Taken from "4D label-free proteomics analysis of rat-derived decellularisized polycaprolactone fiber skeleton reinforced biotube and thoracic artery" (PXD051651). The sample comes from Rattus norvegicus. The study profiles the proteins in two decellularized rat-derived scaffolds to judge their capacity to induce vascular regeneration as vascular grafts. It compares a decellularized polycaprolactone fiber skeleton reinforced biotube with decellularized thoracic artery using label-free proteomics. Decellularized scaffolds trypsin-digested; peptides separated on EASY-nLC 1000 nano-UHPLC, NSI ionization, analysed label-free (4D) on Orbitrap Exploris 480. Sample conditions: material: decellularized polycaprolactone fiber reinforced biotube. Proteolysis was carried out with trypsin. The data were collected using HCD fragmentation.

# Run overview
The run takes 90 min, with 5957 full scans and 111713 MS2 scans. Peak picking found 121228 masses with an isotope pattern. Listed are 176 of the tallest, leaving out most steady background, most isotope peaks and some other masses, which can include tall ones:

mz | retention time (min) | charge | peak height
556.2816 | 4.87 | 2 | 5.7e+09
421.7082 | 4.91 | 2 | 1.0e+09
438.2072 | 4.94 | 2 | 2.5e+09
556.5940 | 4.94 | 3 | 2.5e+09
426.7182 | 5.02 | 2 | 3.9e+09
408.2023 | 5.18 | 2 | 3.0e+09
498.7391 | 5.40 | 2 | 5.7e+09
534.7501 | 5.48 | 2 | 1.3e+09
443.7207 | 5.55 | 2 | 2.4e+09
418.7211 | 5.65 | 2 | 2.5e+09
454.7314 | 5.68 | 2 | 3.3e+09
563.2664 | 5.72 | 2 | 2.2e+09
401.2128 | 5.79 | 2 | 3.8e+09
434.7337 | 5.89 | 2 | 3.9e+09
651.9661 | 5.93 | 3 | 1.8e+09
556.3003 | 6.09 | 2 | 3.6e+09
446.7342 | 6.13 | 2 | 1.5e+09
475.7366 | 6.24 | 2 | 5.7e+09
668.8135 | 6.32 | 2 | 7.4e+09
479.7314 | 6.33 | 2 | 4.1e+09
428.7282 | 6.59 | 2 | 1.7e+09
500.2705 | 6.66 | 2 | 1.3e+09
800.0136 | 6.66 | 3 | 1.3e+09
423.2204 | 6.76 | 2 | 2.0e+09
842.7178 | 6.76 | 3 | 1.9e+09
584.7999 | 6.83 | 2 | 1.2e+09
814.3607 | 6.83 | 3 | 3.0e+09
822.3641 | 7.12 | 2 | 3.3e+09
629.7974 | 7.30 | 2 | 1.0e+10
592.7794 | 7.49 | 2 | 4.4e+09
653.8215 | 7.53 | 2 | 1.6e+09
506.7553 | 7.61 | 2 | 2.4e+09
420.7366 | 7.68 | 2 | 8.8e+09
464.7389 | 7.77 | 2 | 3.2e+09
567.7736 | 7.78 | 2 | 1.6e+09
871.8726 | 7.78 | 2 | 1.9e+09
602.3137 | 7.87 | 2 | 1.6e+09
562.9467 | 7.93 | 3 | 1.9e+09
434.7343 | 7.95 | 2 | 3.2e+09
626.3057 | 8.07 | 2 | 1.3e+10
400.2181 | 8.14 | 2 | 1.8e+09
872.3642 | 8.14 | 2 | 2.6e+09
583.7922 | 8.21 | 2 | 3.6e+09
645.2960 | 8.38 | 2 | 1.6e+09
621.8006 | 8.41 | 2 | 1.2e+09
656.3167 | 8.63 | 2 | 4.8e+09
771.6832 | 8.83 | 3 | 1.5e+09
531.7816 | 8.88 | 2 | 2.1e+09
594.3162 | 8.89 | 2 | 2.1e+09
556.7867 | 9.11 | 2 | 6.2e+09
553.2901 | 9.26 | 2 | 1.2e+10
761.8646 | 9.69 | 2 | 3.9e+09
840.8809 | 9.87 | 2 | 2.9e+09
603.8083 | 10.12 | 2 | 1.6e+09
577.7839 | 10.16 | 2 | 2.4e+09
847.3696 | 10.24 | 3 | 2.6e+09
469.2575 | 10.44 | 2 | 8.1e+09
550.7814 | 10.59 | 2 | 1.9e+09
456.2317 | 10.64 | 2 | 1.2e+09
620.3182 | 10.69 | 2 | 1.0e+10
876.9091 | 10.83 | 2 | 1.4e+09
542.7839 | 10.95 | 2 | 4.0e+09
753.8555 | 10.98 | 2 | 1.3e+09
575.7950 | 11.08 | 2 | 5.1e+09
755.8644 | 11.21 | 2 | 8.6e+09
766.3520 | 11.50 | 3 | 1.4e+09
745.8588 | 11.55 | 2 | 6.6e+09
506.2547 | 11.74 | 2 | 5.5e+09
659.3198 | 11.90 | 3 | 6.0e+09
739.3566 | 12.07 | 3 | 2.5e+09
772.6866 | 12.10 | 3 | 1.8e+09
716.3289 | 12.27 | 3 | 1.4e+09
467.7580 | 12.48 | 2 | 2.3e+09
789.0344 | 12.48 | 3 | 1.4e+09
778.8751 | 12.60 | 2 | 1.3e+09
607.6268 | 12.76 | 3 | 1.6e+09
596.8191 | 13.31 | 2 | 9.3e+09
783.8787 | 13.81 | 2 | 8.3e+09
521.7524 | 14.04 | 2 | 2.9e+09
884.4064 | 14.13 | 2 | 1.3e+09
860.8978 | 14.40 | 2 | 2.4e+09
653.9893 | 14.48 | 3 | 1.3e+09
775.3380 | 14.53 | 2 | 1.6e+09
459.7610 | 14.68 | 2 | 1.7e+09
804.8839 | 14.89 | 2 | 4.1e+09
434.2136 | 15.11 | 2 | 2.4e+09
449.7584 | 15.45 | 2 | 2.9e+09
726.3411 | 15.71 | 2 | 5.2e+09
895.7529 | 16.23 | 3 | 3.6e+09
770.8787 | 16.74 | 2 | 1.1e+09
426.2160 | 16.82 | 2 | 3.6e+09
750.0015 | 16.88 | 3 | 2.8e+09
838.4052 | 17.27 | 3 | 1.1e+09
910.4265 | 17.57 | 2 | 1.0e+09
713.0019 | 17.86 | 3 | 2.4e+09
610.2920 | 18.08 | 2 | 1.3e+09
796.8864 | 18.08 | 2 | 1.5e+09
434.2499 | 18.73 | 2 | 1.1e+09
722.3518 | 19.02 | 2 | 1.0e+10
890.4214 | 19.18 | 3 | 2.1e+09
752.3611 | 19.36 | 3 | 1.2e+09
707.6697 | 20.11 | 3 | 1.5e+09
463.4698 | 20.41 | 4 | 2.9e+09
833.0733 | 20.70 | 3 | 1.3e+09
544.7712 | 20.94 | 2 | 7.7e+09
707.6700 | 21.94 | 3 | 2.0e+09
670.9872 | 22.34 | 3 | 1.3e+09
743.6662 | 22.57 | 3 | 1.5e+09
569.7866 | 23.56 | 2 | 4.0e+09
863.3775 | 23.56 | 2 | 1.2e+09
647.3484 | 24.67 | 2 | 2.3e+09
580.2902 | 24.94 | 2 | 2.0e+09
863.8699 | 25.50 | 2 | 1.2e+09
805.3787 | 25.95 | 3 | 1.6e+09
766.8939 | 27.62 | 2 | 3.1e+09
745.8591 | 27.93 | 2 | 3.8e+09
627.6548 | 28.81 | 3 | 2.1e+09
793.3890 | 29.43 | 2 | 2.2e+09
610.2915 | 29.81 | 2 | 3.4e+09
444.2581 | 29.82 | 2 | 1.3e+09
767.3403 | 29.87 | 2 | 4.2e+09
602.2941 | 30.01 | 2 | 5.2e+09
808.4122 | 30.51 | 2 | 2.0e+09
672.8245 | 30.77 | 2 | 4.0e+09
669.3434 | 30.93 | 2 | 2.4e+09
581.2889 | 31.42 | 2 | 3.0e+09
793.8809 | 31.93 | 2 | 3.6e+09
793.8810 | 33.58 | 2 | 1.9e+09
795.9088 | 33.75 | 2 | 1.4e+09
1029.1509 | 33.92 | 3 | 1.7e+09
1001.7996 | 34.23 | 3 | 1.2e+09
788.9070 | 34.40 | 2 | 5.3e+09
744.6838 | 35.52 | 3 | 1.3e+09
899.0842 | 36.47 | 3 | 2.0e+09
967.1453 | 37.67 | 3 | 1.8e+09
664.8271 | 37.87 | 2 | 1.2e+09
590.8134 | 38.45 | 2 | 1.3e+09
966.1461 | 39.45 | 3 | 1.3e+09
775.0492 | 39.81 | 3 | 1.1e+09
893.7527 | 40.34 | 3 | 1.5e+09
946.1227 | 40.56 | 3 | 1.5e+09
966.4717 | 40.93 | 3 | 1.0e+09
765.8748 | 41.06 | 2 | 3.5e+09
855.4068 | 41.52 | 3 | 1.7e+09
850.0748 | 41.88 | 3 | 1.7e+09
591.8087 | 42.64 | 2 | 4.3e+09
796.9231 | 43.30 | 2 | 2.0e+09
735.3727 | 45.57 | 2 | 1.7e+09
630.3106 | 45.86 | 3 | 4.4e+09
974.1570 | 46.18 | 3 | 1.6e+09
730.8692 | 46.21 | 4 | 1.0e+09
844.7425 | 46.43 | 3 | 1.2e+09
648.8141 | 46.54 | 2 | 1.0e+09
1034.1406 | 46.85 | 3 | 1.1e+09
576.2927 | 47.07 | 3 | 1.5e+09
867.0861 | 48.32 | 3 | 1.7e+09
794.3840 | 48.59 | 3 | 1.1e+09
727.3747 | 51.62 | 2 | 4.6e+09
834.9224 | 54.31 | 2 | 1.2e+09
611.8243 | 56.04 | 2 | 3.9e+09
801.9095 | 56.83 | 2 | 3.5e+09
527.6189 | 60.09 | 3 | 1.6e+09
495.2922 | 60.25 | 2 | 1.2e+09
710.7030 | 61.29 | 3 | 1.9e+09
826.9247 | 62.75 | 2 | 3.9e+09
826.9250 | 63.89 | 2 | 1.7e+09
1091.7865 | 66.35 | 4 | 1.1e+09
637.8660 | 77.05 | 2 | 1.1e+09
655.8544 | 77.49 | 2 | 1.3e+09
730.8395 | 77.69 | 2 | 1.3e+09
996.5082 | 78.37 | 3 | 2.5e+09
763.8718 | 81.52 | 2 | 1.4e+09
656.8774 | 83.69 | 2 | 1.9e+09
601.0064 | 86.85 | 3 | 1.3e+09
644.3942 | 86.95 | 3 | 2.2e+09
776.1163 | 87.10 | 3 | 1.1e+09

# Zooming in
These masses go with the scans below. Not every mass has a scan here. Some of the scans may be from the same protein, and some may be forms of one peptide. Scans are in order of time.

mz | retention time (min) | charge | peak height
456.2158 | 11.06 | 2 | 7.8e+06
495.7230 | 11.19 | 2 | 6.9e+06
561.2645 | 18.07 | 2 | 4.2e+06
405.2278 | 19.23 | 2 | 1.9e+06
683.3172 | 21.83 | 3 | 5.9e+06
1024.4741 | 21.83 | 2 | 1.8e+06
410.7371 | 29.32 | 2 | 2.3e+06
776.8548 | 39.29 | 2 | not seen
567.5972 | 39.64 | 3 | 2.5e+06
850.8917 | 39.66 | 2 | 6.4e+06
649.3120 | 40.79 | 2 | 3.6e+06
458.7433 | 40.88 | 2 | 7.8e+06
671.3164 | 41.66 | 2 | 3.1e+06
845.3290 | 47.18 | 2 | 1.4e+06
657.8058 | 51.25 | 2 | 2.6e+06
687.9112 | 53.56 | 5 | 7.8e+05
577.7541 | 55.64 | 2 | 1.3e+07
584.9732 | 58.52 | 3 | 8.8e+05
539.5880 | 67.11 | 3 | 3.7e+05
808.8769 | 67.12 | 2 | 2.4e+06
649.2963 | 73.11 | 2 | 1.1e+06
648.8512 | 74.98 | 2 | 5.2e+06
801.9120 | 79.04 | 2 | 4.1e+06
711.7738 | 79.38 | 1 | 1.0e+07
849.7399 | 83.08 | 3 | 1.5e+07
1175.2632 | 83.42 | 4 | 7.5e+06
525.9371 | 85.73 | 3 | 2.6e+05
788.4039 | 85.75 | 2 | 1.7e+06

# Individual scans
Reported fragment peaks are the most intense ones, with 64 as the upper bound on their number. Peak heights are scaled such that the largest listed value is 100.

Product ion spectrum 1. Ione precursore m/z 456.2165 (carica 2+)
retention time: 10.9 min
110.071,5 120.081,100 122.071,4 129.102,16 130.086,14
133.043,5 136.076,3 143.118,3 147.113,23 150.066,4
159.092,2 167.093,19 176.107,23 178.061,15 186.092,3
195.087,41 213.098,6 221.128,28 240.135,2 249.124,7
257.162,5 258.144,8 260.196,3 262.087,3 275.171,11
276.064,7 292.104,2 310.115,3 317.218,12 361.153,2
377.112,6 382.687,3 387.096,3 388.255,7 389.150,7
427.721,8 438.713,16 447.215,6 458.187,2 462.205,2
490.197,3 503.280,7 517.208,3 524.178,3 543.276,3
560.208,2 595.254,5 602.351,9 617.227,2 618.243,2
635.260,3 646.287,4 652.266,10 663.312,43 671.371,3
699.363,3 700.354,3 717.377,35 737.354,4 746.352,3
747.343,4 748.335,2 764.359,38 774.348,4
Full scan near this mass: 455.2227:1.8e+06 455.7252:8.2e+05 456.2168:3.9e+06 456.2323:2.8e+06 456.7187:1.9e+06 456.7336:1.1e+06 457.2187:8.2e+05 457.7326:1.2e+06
Annotated peaks:
147.11	y1 +K
275.17	y2 +Q
388.26	y3 +I
503.28	y4 +D
663.31	y5 +C[Carbamidomethyl]
764.36	y6 +T
382.69	y6^2+
249.12	b2 +FT
524.18	b4 +C[Carbamidomethyl]D
129.10	y1-H2O
130.09	y1-NH3
257.16	y2-H2O
258.14	y2-NH3
646.29	y5-NH3
746.35	y6-H2O
221.13	a2
447.22	prec-H2O^2+
262.09	int. TC[Carbamidomethyl]
276.06	int. C[Carbamidomethyl]D
377.11	int. TC[Carbamidomethyl]D
389.15	int. C[Carbamidomethyl]DI
490.20	int. TC[Carbamidomethyl]DI
517.21	int. C[Carbamidomethyl]DIQ
120.08	immonium F
133.04	immonium C(cam)
ID: FTC[Carbamidomethyl]DIQK
Reliability: secure

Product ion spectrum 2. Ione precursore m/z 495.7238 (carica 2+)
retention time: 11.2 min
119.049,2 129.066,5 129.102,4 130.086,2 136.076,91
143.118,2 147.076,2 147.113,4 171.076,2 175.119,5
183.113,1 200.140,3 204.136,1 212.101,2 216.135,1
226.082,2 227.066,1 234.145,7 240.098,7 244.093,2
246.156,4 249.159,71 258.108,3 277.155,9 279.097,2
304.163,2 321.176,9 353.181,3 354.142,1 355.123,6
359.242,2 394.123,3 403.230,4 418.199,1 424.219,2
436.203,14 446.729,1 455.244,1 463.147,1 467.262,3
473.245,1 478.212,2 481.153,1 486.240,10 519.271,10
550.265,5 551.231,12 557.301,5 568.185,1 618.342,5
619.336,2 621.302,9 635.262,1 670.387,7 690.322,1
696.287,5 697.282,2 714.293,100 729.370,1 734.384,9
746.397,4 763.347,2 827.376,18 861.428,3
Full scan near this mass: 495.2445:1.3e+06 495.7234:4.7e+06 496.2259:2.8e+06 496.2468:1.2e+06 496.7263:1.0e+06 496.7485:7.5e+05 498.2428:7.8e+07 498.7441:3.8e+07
Annotated peaks:
147.11	y1 +K
234.15	y2 +S
321.18	y3 +S
436.20	y4 +D
551.23	y5 +D
714.29	y6 +Y
827.38	y7 +I
277.16	b2 +YI
129.10	y1-H2O
130.09	y1-NH3
216.14	y2-H2O
696.29	y6-H2O
249.16	a2
279.10	int. YD
394.12	int. YDD
481.15	int. YDDS
136.08	immonium Y
ID: YIYDDSSK
Reliability: secure

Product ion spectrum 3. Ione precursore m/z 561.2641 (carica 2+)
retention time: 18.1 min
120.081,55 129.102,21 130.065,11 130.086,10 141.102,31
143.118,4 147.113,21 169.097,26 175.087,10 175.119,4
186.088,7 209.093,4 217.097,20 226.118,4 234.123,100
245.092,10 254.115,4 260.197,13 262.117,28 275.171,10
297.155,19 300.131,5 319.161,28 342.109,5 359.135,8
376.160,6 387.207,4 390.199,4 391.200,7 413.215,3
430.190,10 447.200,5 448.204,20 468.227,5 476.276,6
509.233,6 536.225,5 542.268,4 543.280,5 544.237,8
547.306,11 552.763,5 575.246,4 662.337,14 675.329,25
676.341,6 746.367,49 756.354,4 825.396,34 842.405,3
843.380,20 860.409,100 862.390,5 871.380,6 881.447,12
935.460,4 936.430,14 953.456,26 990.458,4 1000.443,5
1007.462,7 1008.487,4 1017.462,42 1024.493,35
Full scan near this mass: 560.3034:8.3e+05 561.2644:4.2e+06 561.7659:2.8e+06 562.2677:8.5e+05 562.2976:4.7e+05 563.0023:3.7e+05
Annotated peaks:
147.11	y1 +K
319.16	y3 +GD
448.20	y4 +E
675.33	y6 +NL
746.37	y7 +A
860.41	y8 +N
262.12	b2 +NF
376.16	b3 +N
447.20	b4 +A
129.10	y1-H2O
130.09	y1-NH3
430.19	y4-H2O
543.28	y5-H2O
842.41	y8-H2O
843.38	y8-NH3
990.46	y9-NH3
245.09	b2-NH3
359.14	b3-NH3
234.12	a2
186.09	int. NA
300.13	int. NAN
413.22	int. NANL
120.08	immonium F
ID: NFNANLEGDK
Reliability: secure

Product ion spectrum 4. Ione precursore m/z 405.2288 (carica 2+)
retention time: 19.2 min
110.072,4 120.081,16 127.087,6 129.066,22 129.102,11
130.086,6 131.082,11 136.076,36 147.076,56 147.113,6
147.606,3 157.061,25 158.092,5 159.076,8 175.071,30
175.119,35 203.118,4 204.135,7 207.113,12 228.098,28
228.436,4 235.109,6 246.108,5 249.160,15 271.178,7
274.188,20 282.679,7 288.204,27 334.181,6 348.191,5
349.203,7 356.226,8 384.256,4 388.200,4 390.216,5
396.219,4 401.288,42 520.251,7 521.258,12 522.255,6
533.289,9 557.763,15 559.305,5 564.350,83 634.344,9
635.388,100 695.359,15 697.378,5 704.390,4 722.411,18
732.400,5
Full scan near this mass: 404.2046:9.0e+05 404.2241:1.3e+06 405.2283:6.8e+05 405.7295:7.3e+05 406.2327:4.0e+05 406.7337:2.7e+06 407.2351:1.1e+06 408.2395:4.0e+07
Annotated peaks:
175.12	y1 +R
288.20	y2 +L
401.29	y3 +I
564.35	y4 +Y
282.68	y4^2+
635.39	y5 +A
722.41	y6 +S
175.07	b2 +SS
246.11	b3 +A
522.26	b5 +YI
158.09	y1-NH3
271.18	y2-NH3
384.26	y3-NH3
157.06	b2-H2O
228.10	b3-H2O
147.08	a2
396.22	prec-H2O^2+
131.08	int. SA-CO
159.08	int. SA
207.11	int. AY-CO
235.11	int. AY
348.19	int. AYI
136.08	immonium Y
ID: SSAYILR
Reliability: secure

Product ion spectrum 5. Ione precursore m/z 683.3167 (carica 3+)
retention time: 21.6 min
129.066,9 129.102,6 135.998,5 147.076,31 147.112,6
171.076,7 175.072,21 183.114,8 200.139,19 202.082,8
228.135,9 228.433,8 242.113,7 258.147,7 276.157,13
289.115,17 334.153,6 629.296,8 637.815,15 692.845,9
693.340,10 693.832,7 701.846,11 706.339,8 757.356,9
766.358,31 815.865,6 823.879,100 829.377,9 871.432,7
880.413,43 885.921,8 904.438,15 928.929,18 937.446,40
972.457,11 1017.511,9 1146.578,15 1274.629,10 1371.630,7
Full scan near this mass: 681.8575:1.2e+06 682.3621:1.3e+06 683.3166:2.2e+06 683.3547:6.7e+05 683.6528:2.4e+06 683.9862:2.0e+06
Annotated peaks:
147.11	y1 +K
276.16	y2 +E
904.44	y7
1017.51	y8 +L
1146.58	y9 +E
1274.63	y10 +Q
637.82	y10^2+
701.85	y11^2+ +Q
766.36	y12^2+ +E
823.88	y13^2+ +D
880.41	y14^2+ +L
937.45	y15^2+ +N
175.07	b2 +SS
289.12	b3 +N
129.10	y1-H2O
258.15	y2-H2O
629.30	y10-NH3^2+
692.85	y11-H2O^2+
693.34	y11-NH3^2+
757.36	y12-H2O^2+
871.43	y14-H2O^2+
928.93	y15-NH3^2+
972.46	y16-NH3^2+
147.08	a2
200.14	int. NL-CO
202.08	int. SN
228.14	int. NL
ID: SSNLDEQQELVERDEEK
Reliability: secure

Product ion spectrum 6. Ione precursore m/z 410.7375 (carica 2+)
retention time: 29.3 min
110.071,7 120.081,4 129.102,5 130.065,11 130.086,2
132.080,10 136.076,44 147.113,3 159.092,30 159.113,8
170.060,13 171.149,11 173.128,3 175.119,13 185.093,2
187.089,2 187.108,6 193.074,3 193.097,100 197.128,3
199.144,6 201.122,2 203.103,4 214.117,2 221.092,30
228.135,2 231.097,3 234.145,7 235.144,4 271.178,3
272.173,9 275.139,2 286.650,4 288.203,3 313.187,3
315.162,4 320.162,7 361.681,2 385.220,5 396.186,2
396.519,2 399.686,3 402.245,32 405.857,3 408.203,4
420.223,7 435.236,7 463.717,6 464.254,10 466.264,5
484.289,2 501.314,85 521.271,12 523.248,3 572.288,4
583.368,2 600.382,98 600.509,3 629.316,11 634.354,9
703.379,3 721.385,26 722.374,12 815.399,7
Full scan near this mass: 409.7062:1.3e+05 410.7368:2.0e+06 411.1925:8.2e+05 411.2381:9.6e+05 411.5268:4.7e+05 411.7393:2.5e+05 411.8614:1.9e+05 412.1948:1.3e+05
Annotated peaks:
175.12	y1 +R
288.20	y2 +L
402.25	y3 +N
501.31	y4 +V
600.38	y5 +V
221.09	b2 +GY
320.16	b3 +V
271.18	y2-NH3
385.22	y3-NH3
484.29	y4-NH3
193.10	a2
171.15	int. VV-CO
199.14	int. VV
214.12	int. VN
228.14	int. NL
313.19	int. VVN
136.08	immonium Y
ID: GYVVNLR
Reliability: secure

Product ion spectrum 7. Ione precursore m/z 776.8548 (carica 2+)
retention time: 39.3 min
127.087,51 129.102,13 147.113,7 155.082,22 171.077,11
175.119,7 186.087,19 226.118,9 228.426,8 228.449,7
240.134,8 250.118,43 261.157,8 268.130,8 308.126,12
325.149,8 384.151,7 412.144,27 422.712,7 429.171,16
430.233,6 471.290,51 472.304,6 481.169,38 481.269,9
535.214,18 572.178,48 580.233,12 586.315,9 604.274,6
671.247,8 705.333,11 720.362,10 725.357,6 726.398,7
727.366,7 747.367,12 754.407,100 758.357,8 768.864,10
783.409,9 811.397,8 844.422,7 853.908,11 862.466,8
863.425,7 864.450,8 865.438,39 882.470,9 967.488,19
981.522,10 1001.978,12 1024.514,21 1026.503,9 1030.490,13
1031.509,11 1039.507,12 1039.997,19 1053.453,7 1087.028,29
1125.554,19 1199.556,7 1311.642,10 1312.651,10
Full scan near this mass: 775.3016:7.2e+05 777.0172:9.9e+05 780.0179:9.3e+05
Annotated peaks:
147.11	y1 +K
261.16	y2 +N
471.29	y4 +PL
586.32	y5 +D
754.41	y7 +PA
882.47	y8 +Q
981.52	y9 +V
412.14	b4
572.18	b5 +C[Carbamidomethyl]
671.25	b6 +V
129.10	y1-H2O
864.45	y8-H2O
865.44	y8-NH3
384.15	a4
ID: [Gln->pyro-Glu]-QDANC[Carbamidomethyl]VQPADPLNK
Reliability: secure

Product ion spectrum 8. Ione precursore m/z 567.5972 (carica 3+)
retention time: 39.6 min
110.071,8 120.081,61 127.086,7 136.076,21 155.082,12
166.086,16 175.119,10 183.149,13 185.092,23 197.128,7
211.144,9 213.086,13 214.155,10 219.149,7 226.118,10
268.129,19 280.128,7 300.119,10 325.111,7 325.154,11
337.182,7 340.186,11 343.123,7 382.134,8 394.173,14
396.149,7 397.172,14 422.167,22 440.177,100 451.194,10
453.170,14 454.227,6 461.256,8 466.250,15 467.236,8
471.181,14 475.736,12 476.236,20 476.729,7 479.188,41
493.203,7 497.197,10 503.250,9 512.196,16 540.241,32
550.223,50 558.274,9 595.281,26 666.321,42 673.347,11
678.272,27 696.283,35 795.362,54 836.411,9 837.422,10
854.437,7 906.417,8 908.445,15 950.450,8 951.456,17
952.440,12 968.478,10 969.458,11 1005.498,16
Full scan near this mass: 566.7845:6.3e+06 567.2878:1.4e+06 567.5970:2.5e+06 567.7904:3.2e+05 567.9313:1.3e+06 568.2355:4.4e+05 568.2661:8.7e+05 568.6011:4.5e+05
Annotated peaks:
175.12	y1 +R
595.28	y4 +EYQ
666.32	y5 +A
795.36	y6 +E
908.45	y7 +L
1005.50	y8 +P
503.25	y8^2+
213.09	b2 +DP
397.17	b4 +PS
512.20	b5 +D
696.28	b7 +PS
906.42	b9 +PL
325.15	y5-NH3^2+
678.27	b7-H2O
185.09	a2
300.12	int. PSD
340.19	int. PLE
136.08	immonium Y
ID: DPPSDPSPLEAEYQR
Reliability: secure

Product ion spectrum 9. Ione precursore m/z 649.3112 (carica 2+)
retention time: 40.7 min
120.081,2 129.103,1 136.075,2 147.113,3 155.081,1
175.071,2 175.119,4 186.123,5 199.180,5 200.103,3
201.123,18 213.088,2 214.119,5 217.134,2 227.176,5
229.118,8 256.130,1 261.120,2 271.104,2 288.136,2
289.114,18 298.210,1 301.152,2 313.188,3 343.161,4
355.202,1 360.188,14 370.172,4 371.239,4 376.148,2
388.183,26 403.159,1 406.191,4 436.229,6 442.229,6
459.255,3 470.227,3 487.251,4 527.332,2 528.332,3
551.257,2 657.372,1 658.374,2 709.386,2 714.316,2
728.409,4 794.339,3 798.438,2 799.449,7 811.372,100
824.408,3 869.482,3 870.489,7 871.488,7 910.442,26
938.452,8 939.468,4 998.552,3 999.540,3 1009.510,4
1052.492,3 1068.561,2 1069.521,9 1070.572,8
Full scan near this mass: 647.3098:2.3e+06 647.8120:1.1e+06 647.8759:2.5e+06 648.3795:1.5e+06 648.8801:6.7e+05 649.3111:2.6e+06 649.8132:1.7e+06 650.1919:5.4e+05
Annotated peaks:
175.12	y1 +R
436.23	y3 +FN
551.26	y4 +D
714.32	y5 +Y
811.37	y6 +P
406.19	y6^2+
910.44	y7 +V
1009.51	y8 +V
175.07	b2 +SS
289.11	b3 +N
388.18	b4 +V
487.25	b5 +V
794.34	y6-NH3
271.10	b3-H2O
370.17	b4-H2O
470.23	b5-NH3
261.12	a3
360.19	a4
459.26	a5
186.12	int. NV-CO
214.12	int. NV
301.15	int. SNV
313.19	int. NVV
376.15	int. PYD
120.08	immonium F
136.08	immonium Y
ID: SSNVVPYDFNR
Reliability: secure
Probable second peptide in the scan: ILAQAAAEGVPVR, charge 2, m/z 647.88; its peaks: b2 227.18, b3 298.21, y3 371.24, y5 527.33, y9 869.48

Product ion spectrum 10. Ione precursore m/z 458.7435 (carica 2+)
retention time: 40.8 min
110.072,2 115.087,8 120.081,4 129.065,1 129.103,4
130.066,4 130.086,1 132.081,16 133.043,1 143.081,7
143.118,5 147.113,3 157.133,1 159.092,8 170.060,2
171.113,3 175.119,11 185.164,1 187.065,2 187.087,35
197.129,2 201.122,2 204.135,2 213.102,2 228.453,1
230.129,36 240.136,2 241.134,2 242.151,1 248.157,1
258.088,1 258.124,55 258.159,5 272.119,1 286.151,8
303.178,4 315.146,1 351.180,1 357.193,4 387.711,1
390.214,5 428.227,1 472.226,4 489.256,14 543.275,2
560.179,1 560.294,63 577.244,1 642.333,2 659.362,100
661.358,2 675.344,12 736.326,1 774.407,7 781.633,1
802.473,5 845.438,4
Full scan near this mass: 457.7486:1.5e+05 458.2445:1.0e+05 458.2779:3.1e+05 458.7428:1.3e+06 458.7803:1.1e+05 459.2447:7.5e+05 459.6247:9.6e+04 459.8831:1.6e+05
Annotated peaks:
175.12	y1 +R
303.18	y2 +Q
489.26	y3 +W
560.29	y4 +A
659.36	y5 +V
845.44	y6 +W
258.12	b2 +AW
357.19	b3 +V
428.23	b4 +A
286.15	y2-NH3
472.23	y3-NH3
642.33	y5-NH3
230.13	a2
143.12	int. VA-CO
171.11	int. VA
315.15	int. WQ
543.28	int. WVAW
159.09	immonium W
ID: AWVAWQR
Reliability: secure

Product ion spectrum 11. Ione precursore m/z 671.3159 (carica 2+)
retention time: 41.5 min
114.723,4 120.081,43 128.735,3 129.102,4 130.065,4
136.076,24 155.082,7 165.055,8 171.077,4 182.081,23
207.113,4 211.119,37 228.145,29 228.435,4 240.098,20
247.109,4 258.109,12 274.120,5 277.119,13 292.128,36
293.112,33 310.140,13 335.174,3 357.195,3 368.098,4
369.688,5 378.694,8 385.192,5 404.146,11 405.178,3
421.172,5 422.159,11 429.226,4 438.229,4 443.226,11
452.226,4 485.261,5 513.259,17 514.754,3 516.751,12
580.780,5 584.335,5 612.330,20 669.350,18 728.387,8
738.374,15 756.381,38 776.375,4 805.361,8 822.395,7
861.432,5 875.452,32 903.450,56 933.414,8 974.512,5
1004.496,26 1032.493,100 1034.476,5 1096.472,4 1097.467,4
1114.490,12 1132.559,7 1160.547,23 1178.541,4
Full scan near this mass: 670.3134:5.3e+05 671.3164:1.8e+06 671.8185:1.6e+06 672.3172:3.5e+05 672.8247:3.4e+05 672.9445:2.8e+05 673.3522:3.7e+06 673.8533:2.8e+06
Annotated peaks:
182.08	y1 +Y
310.14	y2 +Q
1114.49	y10
228.15	b2 +AR
513.26	b5 +PGM
612.33	b6 +V
669.35	b7 +G
756.38	b8 +S
378.69	b8^2+
903.45	b9 +F
452.23	b9^2+
1032.49	b10 +E
516.75	b10^2+
1160.55	b11 +Q
580.78	b11^2+
292.13	y2-H2O
293.11	y2-NH3
421.17	y3-H2O
422.16	y3-NH3
1096.47	y10-H2O
1097.47	y10-NH3
211.12	b2-NH3
738.37	b8-H2O
369.69	b8-H2O^2+
443.23	b9-H2O^2+
485.26	a5
584.34	a6
728.39	a8
875.45	a9
1004.50	a10
1132.56	a11
155.08	int. PG
240.10	int. EQ-H2O
258.11	int. EQ
277.12	int. FE
385.19	int. PGMV
405.18	int. FEQ
120.08	immonium F
136.08	immonium Y
ID: ARPGMVGSFEQY
Reliability: secure

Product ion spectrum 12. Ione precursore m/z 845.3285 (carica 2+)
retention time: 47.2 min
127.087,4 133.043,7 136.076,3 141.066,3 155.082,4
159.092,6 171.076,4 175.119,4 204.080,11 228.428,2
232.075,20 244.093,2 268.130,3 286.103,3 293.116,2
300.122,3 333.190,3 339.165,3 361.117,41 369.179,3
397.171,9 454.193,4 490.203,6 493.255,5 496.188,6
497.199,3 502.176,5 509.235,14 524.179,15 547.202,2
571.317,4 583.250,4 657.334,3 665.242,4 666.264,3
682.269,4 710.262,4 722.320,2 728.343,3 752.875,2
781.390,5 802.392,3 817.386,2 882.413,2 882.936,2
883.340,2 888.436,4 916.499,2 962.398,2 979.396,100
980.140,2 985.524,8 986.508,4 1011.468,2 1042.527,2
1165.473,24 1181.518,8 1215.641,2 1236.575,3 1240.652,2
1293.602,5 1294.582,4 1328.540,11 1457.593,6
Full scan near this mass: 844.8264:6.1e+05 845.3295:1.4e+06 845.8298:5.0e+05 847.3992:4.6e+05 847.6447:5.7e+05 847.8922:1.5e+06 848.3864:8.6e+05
Annotated peaks:
175.12	y1 +R
333.19	y3 +GT
722.32	y6 +MEE
979.40	y8 +PC[Carbamidomethyl]
490.20	y8^2+
1165.47	y9 +W
583.25	y9^2+
1328.54	y10 +Y
1457.59	y11 +E
232.08	b2 +C[Carbamidomethyl]A
361.12	b3 +E
524.18	b4 +Y
710.26	b5 +W
133.04	a1
204.08	a2
496.19	a4
682.27	a5
293.12	int. EY
136.08	immonium Y
159.09	immonium W
ID: C[Carbamidomethyl]AEYWPC[Carbamidomethyl]MEEGTR selected as M+1
Reliability: secure

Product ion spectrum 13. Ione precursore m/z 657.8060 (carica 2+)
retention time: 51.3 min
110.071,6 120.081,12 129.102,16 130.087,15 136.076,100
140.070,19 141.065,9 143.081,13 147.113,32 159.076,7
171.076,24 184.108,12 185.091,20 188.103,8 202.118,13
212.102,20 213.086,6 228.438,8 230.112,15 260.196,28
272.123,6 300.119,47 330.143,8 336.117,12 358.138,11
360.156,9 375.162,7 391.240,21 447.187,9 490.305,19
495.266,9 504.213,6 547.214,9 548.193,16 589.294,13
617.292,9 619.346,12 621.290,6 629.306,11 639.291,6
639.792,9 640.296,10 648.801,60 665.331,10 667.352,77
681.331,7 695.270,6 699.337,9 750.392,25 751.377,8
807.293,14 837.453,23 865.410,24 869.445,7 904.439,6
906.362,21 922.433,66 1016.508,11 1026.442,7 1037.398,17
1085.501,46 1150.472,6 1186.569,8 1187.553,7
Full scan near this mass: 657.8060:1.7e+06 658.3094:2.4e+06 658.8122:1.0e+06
Annotated peaks:
147.11	y1 +K
260.20	y2 +L
391.24	y3 +M
490.31	y4 +V
619.35	y5 +E
750.39	y6 +M
865.41	y7 +D
922.43	y8 +G
1085.50	y9 +Y
230.11	b2 +QT
129.10	y1-H2O
130.09	y1-NH3
904.44	y8-H2O
212.10	b2-H2O
213.09	b2-NH3
375.16	b3-H2O
547.21	b5-H2O
548.19	b5-NH3
807.29	b7-H2O
906.36	b8-H2O
1037.40	b9-H2O
1150.47	b10-H2O
202.12	a2
648.80	prec-H2O^2+
336.12	int. YGD
360.16	int. MEV
136.08	immonium Y
ID: QTYGDMEVMLK
Reliability: secure

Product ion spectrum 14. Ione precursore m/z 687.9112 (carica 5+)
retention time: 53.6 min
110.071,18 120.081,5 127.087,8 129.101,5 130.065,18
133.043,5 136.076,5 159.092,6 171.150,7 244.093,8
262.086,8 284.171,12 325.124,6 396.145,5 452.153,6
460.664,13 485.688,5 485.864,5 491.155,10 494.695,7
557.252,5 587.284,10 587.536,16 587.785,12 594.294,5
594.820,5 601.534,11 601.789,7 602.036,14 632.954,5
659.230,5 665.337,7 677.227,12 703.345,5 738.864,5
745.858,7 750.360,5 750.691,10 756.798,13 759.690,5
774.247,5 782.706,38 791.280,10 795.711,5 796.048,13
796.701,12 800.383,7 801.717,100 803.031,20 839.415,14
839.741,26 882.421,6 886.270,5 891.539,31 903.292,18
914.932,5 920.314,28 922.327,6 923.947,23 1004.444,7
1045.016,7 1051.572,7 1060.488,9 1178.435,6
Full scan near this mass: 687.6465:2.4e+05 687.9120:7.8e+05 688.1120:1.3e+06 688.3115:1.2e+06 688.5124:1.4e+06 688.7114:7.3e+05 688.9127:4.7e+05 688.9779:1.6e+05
Annotated peaks:
284.17	y2 +HK
891.54	y8
1051.57	y9 +C[Carbamidomethyl]
594.82	y10^2+ +H
703.35	y12^2+ +GC[Carbamidomethyl]
738.86	y13^2+ +A
923.95	y16^2+ +PC[Carbamidomethyl]I
1045.02	y18^2+ +NK
750.36	y19^3+ +C[Carbamidomethyl]
782.71	y20^3+ +P
801.72	y21^3+ +G
839.42	y22^3+ +I
882.42	y23^3+ +E
262.09	b2 +TC[Carbamidomethyl]
491.16	b4 +DN
677.23	b5 +W
791.28	b6 +N
920.31	b7 +E
129.10	y1-H2O
659.23	b5-H2O
774.25	b6-NH3
903.29	b7-NH3
244.09	int. NE
110.07	immonium H
133.04	immonium C(cam)
159.09	immonium W
750.69	y19^3+ M+1
ID: TC[Carbamidomethyl]DNWNEIGPC[Carbamidomethyl]NKPC[Carbamidomethyl]IAGC[Carbamidomethyl]HC[Carbamidomethyl]PANLVLHK
Reliability: secure

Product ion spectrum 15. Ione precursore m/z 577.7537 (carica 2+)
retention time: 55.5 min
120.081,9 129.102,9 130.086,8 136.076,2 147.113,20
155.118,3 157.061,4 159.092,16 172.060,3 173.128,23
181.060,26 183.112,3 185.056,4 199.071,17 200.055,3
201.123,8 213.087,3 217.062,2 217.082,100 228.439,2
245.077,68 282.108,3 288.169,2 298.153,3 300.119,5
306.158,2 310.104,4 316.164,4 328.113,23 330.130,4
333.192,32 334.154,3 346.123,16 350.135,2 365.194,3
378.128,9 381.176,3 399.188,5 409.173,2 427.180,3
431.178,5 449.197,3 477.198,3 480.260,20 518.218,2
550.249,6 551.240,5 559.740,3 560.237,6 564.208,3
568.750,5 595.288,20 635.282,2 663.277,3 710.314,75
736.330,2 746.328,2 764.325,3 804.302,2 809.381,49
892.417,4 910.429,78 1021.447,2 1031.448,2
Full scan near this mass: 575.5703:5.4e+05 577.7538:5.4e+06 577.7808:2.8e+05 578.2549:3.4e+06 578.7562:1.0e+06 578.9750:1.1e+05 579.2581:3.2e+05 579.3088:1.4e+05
Annotated peaks:
147.11	y1 +K
333.19	y2 +W
480.26	y3 +F
595.29	y4 +D
710.31	y5 +D
809.38	y6 +V
910.43	y7 +T
245.08	b2 +DE
346.12	b3 +T
129.10	y1-H2O
130.09	y1-NH3
316.16	y2-NH3
892.42	y7-H2O
328.11	b3-H2O
427.18	b4-H2O
804.30	b7-H2O
217.08	a2
568.75	prec-H2O^2+
173.13	int. TV-CO
183.11	int. TV-H2O
201.12	int. TV
306.16	int. FW-CO
330.13	int. VDD
334.15	int. FW
378.13	int. DDF
431.18	int. TVDD
477.20	int. VDDF
564.21	int. DDFW
120.08	immonium F
159.09	immonium W
ID: DETVDDFWK
Reliability: secure

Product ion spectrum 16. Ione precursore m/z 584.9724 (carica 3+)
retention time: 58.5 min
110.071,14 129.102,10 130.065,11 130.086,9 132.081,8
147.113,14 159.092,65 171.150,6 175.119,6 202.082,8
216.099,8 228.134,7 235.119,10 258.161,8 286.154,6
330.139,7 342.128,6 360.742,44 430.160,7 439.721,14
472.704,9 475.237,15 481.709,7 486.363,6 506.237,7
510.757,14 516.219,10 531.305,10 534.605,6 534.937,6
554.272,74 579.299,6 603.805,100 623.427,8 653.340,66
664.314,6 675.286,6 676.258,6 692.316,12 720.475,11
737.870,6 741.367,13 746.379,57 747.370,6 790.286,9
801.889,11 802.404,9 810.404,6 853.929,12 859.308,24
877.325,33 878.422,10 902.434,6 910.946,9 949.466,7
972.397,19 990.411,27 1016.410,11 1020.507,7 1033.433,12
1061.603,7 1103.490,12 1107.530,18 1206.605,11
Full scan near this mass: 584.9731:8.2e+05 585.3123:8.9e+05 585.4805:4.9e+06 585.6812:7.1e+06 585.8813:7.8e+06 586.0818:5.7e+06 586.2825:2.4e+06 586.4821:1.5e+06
Annotated peaks:
147.11	y1 +K
486.36	y4 +LLL
623.43	y5 +H
720.48	y6 +P
360.74	y6^2+
1061.60	y9 +PED
531.31	y9^2+
692.32	b6
1033.43	b9 +PED
747.37	b13^2+
129.10	y1-H2O
130.09	y1-NH3
579.30	prec-NH3^3+
342.13	int. PED
506.24	int. PDHGV
110.07	immonium H
159.09	immonium W
ID: WPDHGVPEDPHLLLK
Reliability: probable

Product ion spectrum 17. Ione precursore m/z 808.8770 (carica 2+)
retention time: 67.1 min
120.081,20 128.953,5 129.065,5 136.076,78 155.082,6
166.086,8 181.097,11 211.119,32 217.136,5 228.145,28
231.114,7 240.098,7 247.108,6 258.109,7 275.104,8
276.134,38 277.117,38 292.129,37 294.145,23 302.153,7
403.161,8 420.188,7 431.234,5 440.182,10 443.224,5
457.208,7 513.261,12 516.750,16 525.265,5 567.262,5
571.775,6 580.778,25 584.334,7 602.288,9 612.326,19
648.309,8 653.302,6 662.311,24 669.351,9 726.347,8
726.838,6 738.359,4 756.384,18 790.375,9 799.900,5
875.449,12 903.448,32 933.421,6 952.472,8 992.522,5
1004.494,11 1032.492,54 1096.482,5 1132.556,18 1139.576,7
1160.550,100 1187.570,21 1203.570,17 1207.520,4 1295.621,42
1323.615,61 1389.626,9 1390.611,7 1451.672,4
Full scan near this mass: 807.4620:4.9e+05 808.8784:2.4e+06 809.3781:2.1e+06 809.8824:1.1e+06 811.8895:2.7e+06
Compared with scan 11, the neutral mass is about 275.12 Da heavier. Shared peaks include that scan's b6, b7, b8, b9, b10, b10^2+, b11 and b11^2+. Shifted by that mass: that scan's y1 to 457.21 (y3 here), y10 to 1389.63 (y12 here).
Annotated peaks:
166.09	y1 +F
294.15	y2 +Q
457.21	y3 +Y
1389.63	y12
228.15	b2 +AR
513.26	b5 +PGM
612.33	b6 +V
669.35	b7 +G
756.38	b8 +S
903.45	b9 +F
1032.49	b10 +E
516.75	b10^2+
1160.55	b11 +Q
580.78	b11^2+
1323.62	b12 +Y
662.31	b12^2+
1451.67	b13 +Q
726.35	b13^2+
276.13	y2-H2O
277.12	y2-NH3
440.18	y3-NH3
211.12	b2-NH3
443.22	b9-H2O^2+
571.78	b11-H2O^2+
653.30	b12-H2O^2+
584.33	a6
875.45	a9
1004.49	a10
1132.56	a11
1295.62	a12
155.08	int. PG
231.11	int. MV
240.10	int. EQ-H2O
258.11	int. EQ
292.13	int. QY
420.19	int. QYQ
120.08	immonium F
136.08	immonium Y
ID: ARPGMVGSFEQYQF
Reliability: secure

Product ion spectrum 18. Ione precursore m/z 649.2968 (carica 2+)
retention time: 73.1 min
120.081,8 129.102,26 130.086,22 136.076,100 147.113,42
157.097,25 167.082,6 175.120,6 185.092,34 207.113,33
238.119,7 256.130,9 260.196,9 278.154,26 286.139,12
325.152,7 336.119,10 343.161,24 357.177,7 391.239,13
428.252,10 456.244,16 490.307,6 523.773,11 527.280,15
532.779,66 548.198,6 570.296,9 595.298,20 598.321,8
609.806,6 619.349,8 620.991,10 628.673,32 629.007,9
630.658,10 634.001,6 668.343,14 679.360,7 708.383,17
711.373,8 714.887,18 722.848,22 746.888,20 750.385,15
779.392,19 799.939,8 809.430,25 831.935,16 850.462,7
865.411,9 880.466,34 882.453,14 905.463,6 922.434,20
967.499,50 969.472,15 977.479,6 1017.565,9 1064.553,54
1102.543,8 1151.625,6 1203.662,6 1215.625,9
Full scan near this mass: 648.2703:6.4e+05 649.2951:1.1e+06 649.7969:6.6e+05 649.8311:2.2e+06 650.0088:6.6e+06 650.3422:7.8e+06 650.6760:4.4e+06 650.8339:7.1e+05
Relative to scan 13, the neutral mass is about 17.02 Da lighter. The peaks in common include scan 13's y1, y2, y3, y4, y5, y6, y7 and y8.
Annotated peaks:
147.11	y1 +K
260.20	y2 +L
391.24	y3 +M
490.31	y4 +V
619.35	y5 +E
750.39	y6 +M
865.41	y7 +D
922.43	y8 +G
548.20	b5
129.10	y1-H2O
130.09	y1-NH3
185.09	a2
336.12	int. YGD
136.08	immonium Y
ID: [Gln->pyro-Glu]-QTYGDMEVMLK
Reliability: secure

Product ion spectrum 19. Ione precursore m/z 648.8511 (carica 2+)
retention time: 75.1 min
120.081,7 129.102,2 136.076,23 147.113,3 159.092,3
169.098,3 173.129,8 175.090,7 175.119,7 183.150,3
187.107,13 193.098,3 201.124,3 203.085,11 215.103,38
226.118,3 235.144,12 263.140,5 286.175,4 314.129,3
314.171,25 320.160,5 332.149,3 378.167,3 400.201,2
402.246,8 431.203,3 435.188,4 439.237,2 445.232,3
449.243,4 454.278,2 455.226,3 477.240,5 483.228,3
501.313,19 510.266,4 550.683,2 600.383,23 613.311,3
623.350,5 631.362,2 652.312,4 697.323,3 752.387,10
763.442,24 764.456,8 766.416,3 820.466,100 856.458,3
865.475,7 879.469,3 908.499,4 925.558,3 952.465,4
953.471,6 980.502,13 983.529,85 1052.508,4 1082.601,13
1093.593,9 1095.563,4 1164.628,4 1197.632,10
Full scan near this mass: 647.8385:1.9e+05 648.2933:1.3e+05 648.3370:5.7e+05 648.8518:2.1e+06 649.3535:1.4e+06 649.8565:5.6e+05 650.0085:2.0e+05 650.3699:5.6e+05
Relative to scan 6, the neutral mass is about 476.23 Da heavier. The peaks in common include scan 6's y1, y3, y4 and y5. Shifted by that mass: that scan's b2 to 697.32 (b6 here).
Annotated peaks:
175.12	y1 +R
402.25	y3 +NL
501.31	y4 +V
600.38	y5 +V
763.44	y6 +Y
820.47	y7 +G
983.53	y8 +Y
1082.60	y9 +V
1197.63	y10 +D
215.10	b2 +VD
314.17	b3 +V
477.24	b4 +Y
697.32	b6 +GY
187.11	a2
286.18	a3
449.24	a4
235.14	int. VY-CO
263.14	int. VY
320.16	int. VYG
378.17	int. DVY
435.19	int. DVYG
483.23	int. VYGY
136.08	immonium Y
ID: VDVYGYVVNLR
Reliability: secure

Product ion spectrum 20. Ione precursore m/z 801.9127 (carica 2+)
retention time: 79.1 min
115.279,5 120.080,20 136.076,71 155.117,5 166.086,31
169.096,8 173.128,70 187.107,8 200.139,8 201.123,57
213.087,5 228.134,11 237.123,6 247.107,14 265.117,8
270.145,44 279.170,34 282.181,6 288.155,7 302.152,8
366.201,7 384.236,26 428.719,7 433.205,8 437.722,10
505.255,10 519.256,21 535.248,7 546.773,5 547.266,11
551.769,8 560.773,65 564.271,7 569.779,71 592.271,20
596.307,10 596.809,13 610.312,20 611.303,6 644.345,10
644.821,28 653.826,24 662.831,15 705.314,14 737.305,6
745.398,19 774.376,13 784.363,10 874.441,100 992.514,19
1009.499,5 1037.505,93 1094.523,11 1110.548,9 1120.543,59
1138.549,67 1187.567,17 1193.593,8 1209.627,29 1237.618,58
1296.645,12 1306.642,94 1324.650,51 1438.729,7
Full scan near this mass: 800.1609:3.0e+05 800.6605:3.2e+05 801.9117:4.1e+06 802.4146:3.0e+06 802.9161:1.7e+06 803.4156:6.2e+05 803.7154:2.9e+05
Annotated peaks:
166.09	y1 +F
279.17	y2 +L
366.20	y3 +S
228.13	b2 +NL
384.24	b3 +R
644.35	b5 +PY
745.40	b6 +T
874.44	b7 +E
437.72	b7^2+
1037.51	b8 +Y
519.26	b8^2+
1138.55	b9 +T
569.78	b9^2+
1237.62	b10 +V
1324.65	b11 +S
662.83	b11^2+
428.72	b7-H2O^2+
1120.54	b9-H2O
560.77	b9-H2O^2+
610.31	b10-H2O^2+
1306.64	b11-H2O
653.83	b11-H2O^2+
200.14	a2
1209.63	a10
169.10	int. VS-H2O
173.13	int. TV-CO
187.11	int. VS
201.12	int. TV
237.12	int. YT-CO
247.11	int. YT-H2O
265.12	int. YT
270.15	int. TVS-H2O
288.16	int. TVS
120.08	immonium F
136.08	immonium Y
ID: NLRPYTEYTVSLF
Reliability: secure

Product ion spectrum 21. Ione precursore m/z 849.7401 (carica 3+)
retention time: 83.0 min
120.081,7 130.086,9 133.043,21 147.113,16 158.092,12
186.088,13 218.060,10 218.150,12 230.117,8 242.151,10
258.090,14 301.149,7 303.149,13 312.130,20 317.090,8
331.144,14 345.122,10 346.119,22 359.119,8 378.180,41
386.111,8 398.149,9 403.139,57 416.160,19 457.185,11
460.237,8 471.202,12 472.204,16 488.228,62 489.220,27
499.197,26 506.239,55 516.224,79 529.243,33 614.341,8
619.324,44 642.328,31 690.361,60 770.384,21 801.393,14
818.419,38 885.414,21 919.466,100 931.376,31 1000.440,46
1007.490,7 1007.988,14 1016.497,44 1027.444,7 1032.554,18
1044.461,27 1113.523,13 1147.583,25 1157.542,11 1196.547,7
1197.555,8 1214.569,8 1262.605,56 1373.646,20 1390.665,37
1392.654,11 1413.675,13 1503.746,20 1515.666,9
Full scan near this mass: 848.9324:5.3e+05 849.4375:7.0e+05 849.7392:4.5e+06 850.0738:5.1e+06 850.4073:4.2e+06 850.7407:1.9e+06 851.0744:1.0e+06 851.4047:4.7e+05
Annotated peaks:
147.11	y1 +K
218.15	y2 +A
378.18	y3 +C[Carbamidomethyl]
506.24	y4 +Q
619.32	y5 +I
690.36	y6 +A
818.42	y7 +Q
919.47	y8 +T
460.24	y8^2+
1032.55	y9 +I
1147.58	y10 +D
1262.61	y11 +D
1390.67	y12 +Q
1503.75	y13 +L
1016.50	y18^2+
186.09	b2 +NA
346.12	b3 +C[Carbamidomethyl]
403.14	b4 +G
516.22	b5 +I
931.38	b9
1044.46	b10 +L
1157.54	b11 +L
1515.67	b14 +QDD
130.09	y1-NH3
488.23	y4-H2O
801.39	y7-NH3
1373.65	y12-NH3
1007.49	y18-H2O^2+
1007.99	y18-NH3^2+
386.11	b4-NH3
499.20	b5-NH3
1027.44	b10-NH3
158.09	a2
218.06	int. C[Carbamidomethyl]G
242.15	int. LQ
258.09	int. PC[Carbamidomethyl]
301.15	int. TQA
331.14	int. C[Carbamidomethyl]GI
345.12	int. PC[Carbamidomethyl]S
359.12	int. QDD
416.16	int. PC[Carbamidomethyl]SA
472.20	int. LQDD
529.24	int. PC[Carbamidomethyl]SAL
642.33	int. PC[Carbamidomethyl]SALL
133.04	immonium C(cam)
ID: NAC[Carbamidomethyl]GIPC[Carbamidomethyl]SALLQDDITQAIQC[Carbamidomethyl]AK
Reliability: secure

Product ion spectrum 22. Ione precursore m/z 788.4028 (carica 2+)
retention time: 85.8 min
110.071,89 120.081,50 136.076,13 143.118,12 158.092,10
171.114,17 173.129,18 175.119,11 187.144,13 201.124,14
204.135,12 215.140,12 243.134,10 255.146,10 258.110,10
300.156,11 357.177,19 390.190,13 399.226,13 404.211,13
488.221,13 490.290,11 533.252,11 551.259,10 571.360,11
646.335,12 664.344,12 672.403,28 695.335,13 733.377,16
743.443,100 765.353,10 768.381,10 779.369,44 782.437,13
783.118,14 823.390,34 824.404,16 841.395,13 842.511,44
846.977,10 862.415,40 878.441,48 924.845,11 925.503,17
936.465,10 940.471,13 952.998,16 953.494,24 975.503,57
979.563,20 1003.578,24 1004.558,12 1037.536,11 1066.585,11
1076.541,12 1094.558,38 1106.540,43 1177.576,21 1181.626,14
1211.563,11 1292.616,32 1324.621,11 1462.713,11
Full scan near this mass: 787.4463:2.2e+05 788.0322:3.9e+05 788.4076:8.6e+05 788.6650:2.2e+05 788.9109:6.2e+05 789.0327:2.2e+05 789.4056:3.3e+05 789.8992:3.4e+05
Annotated peaks:
204.14	y2 +GK
404.21	y4 +AE
533.25	y5 +E
646.34	y6 +L
733.38	y7 +S
862.42	y8 +E
975.50	y9 +L
1106.54	y10 +M
1177.58	y11 +A
1292.62	y12 +D
1462.71	y14 +GI
171.11	b2 +IG
399.23	b4 +ID
143.12	a2
258.11	int. AEG
300.16	int. IDA
357.18	int. GIDA
ID: IGIDAMLESLEAEGK
Reliability: secure

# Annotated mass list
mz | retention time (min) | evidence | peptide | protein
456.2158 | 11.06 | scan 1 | FTC[Carbamidomethyl]DIQK | Ptprc
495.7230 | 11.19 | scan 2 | YIYDDSSK | Ptprc
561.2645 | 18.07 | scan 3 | NFNANLEGDK | Ptprc
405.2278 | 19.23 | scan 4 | SSAYILR | Ptprc
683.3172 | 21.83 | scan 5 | SSNLDEQQELVERDEEK | Ptprc
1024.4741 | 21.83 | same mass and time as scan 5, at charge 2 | SSNLDEQQELVERDEEK | Ptprc
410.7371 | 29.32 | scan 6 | GYVVNLR | Ptprc
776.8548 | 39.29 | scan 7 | [Gln->pyro-Glu]-QDANC[Carbamidomethyl]VQPADPLNK | Ptprc
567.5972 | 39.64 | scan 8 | DPPSDPSPLEAEYQR | Ptprc
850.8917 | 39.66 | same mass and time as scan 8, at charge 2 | DPPSDPSPLEAEYQR | Ptprc
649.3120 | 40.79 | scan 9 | SSNVVPYDFNR | Ptprc
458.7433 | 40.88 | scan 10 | AWVAWQR | Lyz1 (or a close relative)
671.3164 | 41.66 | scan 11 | ARPGMVGSFEQY | Ptprc
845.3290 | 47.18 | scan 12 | C[Carbamidomethyl]AEYWPC[Carbamidomethyl]MEEGTR selected as M+1 | Ptprc
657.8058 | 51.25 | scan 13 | QTYGDMEVMLK | Ptprc
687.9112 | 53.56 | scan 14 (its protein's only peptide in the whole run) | TC[Carbamidomethyl]DNWNEIGPC[Carbamidomethyl]NKPC[Carbamidomethyl]IAGC[Carbamidomethyl]HC[Carbamidomethyl]PANLVLHK | Bmper (rests on one peptide)
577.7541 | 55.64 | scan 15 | DETVDDFWK | Ptprc
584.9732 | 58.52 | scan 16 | WPDHGVPEDPHLLLK | Ptprc
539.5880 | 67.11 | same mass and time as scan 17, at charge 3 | ARPGMVGSFEQYQF | Ptprc
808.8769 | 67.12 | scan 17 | ARPGMVGSFEQYQF | Ptprc
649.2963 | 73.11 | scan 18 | [Gln->pyro-Glu]-QTYGDMEVMLK | Ptprc
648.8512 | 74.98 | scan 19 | VDVYGYVVNLR | Ptprc
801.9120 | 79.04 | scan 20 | NLRPYTEYTVSLF | Ptprc
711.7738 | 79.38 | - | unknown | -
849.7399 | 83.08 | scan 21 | NAC[Carbamidomethyl]GIPC[Carbamidomethyl]SALLQDDITQAIQC[Carbamidomethyl]AK | Lyz1 (or a close relative)
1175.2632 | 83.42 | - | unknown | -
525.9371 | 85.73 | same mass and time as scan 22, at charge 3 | IGIDAMLESLEAEGK | Ptprc
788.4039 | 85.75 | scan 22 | IGIDAMLESLEAEGK | Ptprc

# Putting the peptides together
- Scans 1, 2, 3, 4, 5, 6, 7, 8, 9, 11, 12, 13, 15, 16, 17, 18, 19, 20 and 22: 18 peptides of Receptor-type tyrosine-protein phosphatase C (Ptprc, P04157). These scans cover residues 205-222, 295-301, 417-429, 578-594, 699-707, 731-743, 788-802, 833-858, 905-919, 943-953, 1050-1060, 1065-1071, 1175-1188 and 1224-1237 of its 1273 residues.
- Scans 10 and 21: 2 peptides of Lysozyme C-1 (Lyz1, P00697). These scans cover residues 93-115 and 126-132 of its 148 residues. Each could also come from a close relative.